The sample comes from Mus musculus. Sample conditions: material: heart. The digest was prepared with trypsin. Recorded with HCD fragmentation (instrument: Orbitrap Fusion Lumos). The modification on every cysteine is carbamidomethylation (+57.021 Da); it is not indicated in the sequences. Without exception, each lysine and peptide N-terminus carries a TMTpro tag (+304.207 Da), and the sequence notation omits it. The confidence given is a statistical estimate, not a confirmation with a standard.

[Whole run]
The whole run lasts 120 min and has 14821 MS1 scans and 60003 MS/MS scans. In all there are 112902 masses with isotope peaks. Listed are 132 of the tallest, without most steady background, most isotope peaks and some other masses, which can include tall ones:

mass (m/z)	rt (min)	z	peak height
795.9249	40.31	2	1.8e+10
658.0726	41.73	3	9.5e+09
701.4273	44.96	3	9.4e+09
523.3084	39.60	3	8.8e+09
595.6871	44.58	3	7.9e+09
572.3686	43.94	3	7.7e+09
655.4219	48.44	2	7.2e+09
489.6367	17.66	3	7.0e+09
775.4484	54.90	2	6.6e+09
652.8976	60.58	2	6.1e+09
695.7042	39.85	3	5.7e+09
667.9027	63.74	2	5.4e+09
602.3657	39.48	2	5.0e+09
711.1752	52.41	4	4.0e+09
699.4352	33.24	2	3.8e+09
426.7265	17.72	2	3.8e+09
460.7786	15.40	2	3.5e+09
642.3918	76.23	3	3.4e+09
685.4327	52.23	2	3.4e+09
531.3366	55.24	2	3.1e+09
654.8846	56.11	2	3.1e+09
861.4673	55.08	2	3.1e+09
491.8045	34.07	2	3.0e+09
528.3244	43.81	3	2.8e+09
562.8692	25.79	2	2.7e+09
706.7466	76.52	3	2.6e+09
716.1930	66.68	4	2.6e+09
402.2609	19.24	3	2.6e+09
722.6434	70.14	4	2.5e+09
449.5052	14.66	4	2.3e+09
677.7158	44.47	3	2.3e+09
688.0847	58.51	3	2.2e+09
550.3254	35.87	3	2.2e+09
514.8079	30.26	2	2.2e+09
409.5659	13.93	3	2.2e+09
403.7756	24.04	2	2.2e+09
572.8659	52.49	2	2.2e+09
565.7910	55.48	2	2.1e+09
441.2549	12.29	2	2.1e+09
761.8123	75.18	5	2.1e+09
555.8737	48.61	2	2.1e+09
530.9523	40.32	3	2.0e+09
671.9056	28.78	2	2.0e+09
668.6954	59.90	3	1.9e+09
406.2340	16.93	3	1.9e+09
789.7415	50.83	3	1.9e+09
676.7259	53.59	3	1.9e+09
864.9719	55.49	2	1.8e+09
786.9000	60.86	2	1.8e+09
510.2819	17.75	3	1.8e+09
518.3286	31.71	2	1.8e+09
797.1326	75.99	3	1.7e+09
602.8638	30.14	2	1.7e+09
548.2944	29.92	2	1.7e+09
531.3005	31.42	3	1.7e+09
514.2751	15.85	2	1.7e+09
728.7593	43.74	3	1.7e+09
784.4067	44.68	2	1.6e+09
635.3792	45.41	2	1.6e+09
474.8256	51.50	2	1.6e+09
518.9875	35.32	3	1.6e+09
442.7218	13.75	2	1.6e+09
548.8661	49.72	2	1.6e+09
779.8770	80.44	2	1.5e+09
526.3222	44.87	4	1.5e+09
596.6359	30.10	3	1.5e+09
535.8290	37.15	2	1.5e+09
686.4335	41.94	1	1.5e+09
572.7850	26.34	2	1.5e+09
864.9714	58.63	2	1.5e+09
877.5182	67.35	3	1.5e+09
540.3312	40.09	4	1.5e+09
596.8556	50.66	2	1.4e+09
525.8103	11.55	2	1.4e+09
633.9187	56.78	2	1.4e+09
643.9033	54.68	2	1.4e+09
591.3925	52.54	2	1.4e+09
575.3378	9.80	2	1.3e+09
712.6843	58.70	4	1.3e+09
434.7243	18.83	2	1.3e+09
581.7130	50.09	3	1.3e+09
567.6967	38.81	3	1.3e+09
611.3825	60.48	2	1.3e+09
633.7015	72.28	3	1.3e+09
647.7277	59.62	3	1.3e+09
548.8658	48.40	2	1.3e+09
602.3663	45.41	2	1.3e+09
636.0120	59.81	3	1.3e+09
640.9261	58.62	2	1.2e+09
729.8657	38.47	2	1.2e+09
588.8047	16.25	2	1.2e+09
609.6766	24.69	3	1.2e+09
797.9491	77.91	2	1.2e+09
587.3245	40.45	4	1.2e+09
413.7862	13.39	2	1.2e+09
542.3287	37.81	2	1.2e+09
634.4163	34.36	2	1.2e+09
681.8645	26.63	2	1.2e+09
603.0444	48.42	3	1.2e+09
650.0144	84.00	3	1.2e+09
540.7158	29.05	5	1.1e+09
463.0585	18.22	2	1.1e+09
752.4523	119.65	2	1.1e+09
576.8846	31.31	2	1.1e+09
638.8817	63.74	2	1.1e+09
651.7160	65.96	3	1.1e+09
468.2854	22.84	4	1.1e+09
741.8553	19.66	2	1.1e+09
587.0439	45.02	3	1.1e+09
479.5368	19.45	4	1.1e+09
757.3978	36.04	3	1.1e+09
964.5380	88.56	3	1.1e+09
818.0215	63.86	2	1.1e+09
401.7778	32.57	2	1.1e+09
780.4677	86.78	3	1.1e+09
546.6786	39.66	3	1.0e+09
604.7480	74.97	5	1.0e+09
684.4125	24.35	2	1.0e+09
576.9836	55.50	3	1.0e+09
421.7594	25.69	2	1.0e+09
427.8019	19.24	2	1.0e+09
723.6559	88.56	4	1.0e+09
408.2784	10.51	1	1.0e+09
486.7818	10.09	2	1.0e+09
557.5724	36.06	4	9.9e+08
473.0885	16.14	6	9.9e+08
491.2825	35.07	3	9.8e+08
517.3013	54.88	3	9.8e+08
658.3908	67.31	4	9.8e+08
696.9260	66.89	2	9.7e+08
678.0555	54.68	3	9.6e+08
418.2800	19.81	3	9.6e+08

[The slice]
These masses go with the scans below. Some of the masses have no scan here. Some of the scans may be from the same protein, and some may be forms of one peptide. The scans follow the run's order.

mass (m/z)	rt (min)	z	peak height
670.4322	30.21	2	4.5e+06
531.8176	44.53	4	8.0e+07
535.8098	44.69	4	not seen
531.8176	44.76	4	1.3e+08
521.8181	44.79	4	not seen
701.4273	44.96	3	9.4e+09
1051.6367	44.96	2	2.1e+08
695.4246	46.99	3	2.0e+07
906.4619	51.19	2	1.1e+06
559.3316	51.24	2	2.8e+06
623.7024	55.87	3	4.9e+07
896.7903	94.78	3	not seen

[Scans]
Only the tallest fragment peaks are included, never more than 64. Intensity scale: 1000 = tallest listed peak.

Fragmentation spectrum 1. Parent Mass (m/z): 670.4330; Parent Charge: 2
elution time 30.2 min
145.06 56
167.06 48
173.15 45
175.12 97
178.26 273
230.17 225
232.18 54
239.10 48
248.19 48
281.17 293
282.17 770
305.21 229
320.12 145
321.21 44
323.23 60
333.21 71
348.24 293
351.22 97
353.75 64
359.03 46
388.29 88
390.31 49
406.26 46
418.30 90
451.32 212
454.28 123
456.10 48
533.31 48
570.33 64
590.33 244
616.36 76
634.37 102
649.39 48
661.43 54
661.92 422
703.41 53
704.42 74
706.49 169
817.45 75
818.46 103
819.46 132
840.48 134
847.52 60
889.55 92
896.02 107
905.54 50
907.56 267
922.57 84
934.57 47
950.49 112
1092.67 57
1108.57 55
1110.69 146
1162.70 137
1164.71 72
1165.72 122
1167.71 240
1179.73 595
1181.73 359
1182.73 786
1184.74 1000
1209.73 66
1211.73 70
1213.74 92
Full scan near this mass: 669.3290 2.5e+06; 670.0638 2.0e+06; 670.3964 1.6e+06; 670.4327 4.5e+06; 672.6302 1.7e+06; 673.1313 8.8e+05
Peak annotations: no assignments
ID: no peptide assigned

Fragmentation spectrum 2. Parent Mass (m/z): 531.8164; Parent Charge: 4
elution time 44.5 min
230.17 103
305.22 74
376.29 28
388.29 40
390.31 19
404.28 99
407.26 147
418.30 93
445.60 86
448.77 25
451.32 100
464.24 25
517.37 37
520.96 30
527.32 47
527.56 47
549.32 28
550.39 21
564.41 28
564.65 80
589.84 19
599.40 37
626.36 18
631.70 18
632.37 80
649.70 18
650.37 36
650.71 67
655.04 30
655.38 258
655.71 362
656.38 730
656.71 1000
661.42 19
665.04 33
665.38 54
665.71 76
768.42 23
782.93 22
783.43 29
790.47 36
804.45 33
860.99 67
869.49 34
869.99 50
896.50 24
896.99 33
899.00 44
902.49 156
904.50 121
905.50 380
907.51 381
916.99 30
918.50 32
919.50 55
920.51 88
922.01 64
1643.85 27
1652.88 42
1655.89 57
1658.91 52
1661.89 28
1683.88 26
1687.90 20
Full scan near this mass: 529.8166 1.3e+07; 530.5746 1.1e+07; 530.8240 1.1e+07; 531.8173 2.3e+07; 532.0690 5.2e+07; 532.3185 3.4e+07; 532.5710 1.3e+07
Peak annotations: no assignments
ID: not identified

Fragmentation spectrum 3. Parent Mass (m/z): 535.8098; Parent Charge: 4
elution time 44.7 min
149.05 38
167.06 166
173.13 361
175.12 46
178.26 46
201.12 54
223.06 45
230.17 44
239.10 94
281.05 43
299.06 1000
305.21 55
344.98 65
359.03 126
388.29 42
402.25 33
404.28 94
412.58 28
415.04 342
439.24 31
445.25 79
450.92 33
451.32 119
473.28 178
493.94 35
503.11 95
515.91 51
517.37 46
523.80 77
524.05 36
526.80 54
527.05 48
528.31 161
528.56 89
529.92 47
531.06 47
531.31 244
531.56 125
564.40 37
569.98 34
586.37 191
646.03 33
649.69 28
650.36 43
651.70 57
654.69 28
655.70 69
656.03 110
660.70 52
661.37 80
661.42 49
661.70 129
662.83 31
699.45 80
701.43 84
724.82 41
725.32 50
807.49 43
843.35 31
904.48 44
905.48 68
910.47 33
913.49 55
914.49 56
Peak annotations: no assignments
ID: unassigned

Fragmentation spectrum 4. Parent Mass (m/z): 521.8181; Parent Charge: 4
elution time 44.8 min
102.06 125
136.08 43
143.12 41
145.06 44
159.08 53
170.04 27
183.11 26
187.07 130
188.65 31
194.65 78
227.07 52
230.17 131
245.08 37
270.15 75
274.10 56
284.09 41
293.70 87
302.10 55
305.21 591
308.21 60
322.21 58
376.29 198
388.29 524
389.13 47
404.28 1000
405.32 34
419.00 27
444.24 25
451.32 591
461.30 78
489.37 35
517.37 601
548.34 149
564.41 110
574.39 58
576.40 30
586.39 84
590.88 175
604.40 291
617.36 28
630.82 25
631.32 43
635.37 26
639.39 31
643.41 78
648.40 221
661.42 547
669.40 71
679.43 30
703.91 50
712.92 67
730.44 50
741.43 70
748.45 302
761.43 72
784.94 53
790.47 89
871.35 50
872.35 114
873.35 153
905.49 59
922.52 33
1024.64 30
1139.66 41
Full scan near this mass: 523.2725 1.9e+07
Peak annotations: no assignments
ID: unassigned

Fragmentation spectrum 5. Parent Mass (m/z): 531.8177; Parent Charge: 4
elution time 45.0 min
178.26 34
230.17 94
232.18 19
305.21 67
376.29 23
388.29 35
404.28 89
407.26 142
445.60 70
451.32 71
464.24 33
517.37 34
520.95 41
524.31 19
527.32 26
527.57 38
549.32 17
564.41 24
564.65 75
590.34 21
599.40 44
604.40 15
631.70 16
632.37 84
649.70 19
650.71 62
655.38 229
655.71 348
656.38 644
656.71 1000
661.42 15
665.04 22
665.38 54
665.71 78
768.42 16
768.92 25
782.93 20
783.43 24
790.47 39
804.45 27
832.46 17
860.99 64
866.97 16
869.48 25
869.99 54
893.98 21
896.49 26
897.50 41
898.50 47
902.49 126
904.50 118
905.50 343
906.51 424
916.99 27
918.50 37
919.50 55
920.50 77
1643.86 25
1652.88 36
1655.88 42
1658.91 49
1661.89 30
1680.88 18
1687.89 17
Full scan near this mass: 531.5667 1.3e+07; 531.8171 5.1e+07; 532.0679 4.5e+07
Peak annotations: no assignments
ID: no peptide assigned

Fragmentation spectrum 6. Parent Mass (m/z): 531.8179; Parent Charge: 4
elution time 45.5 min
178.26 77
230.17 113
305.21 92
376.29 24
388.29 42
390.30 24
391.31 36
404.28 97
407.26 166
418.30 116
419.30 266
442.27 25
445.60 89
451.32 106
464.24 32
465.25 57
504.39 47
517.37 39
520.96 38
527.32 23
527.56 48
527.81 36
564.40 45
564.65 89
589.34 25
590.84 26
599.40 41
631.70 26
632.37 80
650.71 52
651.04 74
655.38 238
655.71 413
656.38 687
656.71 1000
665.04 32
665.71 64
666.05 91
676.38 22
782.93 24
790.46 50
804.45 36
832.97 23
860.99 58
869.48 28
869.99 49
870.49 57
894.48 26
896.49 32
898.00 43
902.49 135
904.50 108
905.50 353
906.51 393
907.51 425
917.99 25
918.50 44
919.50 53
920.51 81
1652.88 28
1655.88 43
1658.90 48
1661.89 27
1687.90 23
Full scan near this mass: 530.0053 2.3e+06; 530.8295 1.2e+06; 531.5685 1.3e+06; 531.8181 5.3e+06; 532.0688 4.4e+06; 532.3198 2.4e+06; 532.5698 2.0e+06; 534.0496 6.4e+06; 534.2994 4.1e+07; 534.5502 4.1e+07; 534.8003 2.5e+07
Peak annotations: {"y_1+": 451.32, "b_1+": 404.28, "intact tag": 305.21, "y_6+++": 445.60, "y_10++": 860.99, "b_5+": 790.46, "precursor-NH3++++": 527.56, "y_2+": 564.40, "y_5++": 599.40, "b_2+": 517.37, "precursor-NH3++++ iso1": 527.81, "y_9++": 804.45, "a_1+": 376.29, "precursor-H2O++++": 527.32}
ID: VLSGEDKSNIK plus a sodium ion in place of a proton (+21.982 Da), site not determined
Probability correct: 40%

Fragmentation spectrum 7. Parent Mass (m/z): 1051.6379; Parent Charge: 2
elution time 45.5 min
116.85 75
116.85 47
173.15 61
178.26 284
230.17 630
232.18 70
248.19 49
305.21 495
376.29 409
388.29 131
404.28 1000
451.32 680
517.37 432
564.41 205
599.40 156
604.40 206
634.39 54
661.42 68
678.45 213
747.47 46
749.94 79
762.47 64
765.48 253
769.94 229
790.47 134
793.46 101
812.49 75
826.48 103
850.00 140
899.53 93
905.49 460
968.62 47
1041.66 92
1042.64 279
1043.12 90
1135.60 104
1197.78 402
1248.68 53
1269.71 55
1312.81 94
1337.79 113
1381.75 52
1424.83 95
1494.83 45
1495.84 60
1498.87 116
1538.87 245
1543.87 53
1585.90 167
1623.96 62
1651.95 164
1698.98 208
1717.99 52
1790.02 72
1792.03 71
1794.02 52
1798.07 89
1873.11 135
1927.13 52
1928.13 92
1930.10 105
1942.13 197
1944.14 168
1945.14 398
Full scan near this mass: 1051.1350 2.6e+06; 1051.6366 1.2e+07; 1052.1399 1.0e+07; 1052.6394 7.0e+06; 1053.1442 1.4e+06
Peak annotations: {"b_1+": 404.28, "y_1+": 451.32, "intact tag": 305.21, "b_6+": 905.49, "b_2+": 517.37, "a_1+": 376.29, "y_5+": 1197.78, "precursor-H2O++": 1042.64, "y_4+": 765.48, "b_9+": 1538.87, "b_9++": 769.94, "y_3+": 678.45, "y_10+": 1698.98, "b_3+": 604.40, "y_2+": 564.41, "y_9+": 1585.90, "b_10+": 1651.95, "y_5++": 599.40, "y_10++": 850.00, "b_5+": 790.47, "y_8+": 1498.87, "b_7+": 1337.79, "b_10++": 826.48, "y_9++": 793.46, "b_8+": 1424.83, "y_6+": 1312.81, "precursor-NH3++": 1043.12, "y_8++": 749.94, "b_4+": 661.42, "a_5+": 762.47, "a_10+": 1623.96, "int KSN": 634.39, "y_4-H2O+": 747.47}
ID: VLSGEDKSNIK
Probability correct: 99%

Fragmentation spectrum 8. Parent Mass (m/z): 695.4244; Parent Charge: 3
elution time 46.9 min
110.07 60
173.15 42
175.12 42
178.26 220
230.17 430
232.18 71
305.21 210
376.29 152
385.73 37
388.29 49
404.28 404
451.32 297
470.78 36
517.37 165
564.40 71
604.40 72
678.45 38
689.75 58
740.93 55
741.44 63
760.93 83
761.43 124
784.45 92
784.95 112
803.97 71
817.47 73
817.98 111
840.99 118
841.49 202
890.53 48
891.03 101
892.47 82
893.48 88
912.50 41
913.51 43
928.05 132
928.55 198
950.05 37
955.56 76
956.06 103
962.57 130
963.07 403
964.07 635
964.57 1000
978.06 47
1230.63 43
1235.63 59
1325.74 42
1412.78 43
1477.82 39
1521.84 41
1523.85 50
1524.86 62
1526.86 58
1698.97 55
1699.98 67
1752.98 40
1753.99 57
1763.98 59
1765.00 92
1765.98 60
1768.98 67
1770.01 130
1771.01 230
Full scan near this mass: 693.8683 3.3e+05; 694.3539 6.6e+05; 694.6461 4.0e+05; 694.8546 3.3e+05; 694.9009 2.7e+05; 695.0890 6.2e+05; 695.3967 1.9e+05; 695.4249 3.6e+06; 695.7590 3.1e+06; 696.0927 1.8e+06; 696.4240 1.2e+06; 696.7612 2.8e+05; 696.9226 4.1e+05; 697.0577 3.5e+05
Peak annotations: {"b_1+": 404.28, "y_1+": 451.32, "intact tag": 305.21, "y_10++ iso1": 841.49, "b_2+": 517.37, "a_1+": 376.29, "b_9++ iso1": 761.43, "y_10++": 840.99, "y_9++ iso1": 784.95, "b_10++ iso1": 817.98, "y_9++": 784.45, "b_9++": 760.93, "b_10++": 817.47, "b_3+": 604.40, "y_2+": 564.40, "y_8++ iso1": 741.44, "precursor-NH3+++": 689.75, "y_8++": 740.93, "y_3+": 678.45}
ID: VLSGED[Dehydrated]KSNIK
Probability correct: 40%
Also possible: VLSGEDKS[Dehydrated]NIK (prob. 25%); VLSGE[Dehydrated]DKSNIK (prob. 20%)
Localization is not certain.

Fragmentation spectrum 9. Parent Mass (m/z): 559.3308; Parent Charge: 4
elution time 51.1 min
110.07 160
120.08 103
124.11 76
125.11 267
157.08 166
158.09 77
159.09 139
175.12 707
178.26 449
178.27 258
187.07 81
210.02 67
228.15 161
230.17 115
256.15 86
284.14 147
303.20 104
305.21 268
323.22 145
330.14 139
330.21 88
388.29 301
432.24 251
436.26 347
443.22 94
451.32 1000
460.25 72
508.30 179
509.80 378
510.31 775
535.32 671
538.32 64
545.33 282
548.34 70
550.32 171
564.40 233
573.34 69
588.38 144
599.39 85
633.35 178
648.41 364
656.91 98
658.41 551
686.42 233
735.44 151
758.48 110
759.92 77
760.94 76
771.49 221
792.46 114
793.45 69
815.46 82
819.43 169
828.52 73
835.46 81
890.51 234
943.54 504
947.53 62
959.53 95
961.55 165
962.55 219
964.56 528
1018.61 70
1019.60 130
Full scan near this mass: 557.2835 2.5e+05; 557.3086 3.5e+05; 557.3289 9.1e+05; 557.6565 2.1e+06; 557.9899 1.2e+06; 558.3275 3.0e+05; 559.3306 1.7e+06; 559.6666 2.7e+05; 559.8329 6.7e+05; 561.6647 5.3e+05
Peak annotations: {"y_1+": 451.32, "b_2+": 535.32, "b_3+": 648.41, "b_1+": 436.26, "intact tag": 305.21, "y_2+": 564.40, "b_4+": 735.44, "b_5+": 792.46, "y_6++": 656.91, "y_5++": 599.39, "b_10++": 835.46, "y_9++": 793.45}
ID: MVLSGEDKSNIK isolated at M+1
Probability correct: 99%

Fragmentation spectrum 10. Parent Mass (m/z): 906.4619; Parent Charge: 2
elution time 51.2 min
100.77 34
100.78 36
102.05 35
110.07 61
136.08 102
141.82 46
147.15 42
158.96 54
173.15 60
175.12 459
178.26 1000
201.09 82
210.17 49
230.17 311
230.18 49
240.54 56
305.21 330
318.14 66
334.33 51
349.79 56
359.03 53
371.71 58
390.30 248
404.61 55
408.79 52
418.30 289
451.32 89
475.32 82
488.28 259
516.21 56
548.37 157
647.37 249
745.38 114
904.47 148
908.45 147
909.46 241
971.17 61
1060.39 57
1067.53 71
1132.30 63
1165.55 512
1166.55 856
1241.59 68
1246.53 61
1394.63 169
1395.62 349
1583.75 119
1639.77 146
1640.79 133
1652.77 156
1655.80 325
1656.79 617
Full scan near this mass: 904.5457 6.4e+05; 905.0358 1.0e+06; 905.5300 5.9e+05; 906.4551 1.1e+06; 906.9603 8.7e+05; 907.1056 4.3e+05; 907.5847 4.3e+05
Peak annotations: {"y_11+": 1165.55, "y_1+": 175.12, "intact tag": 305.21, "b_1+": 418.30, "y_4+": 488.28, "b_4+": 647.37, "a_1+": 390.30, "y_14+": 1394.63, "b_7+": 904.47, "y_8+": 908.45, "y_7+": 745.38, "Y immonium": 136.08, "b_2+": 475.32, "b_8+": 1067.53, "E immonium": 102.05}
ID: IGGDGAEYGAEALER
Probability correct: 99%

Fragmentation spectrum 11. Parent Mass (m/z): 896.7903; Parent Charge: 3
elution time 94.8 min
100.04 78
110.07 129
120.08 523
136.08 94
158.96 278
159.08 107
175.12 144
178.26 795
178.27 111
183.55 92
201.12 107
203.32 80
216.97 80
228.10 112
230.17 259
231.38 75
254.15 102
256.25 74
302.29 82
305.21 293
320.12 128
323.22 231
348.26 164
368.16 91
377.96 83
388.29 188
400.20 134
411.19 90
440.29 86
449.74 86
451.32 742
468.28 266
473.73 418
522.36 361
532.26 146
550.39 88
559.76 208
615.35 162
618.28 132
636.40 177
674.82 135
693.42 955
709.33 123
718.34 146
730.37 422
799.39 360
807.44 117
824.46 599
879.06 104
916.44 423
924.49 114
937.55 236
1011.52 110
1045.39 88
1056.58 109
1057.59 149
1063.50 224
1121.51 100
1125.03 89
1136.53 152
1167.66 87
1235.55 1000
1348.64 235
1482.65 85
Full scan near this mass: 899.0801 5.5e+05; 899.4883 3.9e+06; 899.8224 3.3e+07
Peak annotations: {"b_7+": 1235.55, "y_4+": 693.42, "y_1+": 451.32, "y_5+": 824.46, "F immonium": 120.08, "b_3+": 730.37, "y_2+": 522.36, "intact tag": 305.21, "b_1+": 468.28, "y_6+": 937.55, "b_8+": 1348.64, "y_3+": 636.40, "b_2+": 615.35, "int FGD": 320.12, "y_5-NH3+": 807.44, "int SA": 159.08, "int LS": 201.12, "Y immonium": 136.08, "a_1+": 440.29}
ID: YFDWFGDLSSASAIMGNAK
Probability correct: 75%

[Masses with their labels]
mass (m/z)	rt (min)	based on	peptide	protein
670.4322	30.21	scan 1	unassigned	-
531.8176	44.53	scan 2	unassigned	-
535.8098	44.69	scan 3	unassigned	-
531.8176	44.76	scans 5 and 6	VLSGEDKSNIK + a sodium ion in place of a proton (+21.982 Da) (site open) (only a guess)	Hba-a1, if the peptide is right
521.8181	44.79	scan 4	unassigned	-
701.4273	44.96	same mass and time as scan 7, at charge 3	VLSGEDKSNIK	Hba-a1
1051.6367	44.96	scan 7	VLSGEDKSNIK	Hba-a1
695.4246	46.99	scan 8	VLSGED[Dehydrated]KSNIK (site uncertain)	Hba-a1
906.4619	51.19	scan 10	IGGDGAEYGAEALER	a variant or close relative of Hba-a1
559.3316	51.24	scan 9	MVLSGEDKSNIK isolated at M+1	Hba-a1
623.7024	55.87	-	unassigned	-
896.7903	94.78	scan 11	YFDWFGDLSSASAIMGNAK (uncertain)	-

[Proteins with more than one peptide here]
- Scans 7, 8, 9 and 10: 3 peptides of Alpha globin 1 (Hba-a1, Q91VB8) or of its close relatives. Scan 6 may belong here too.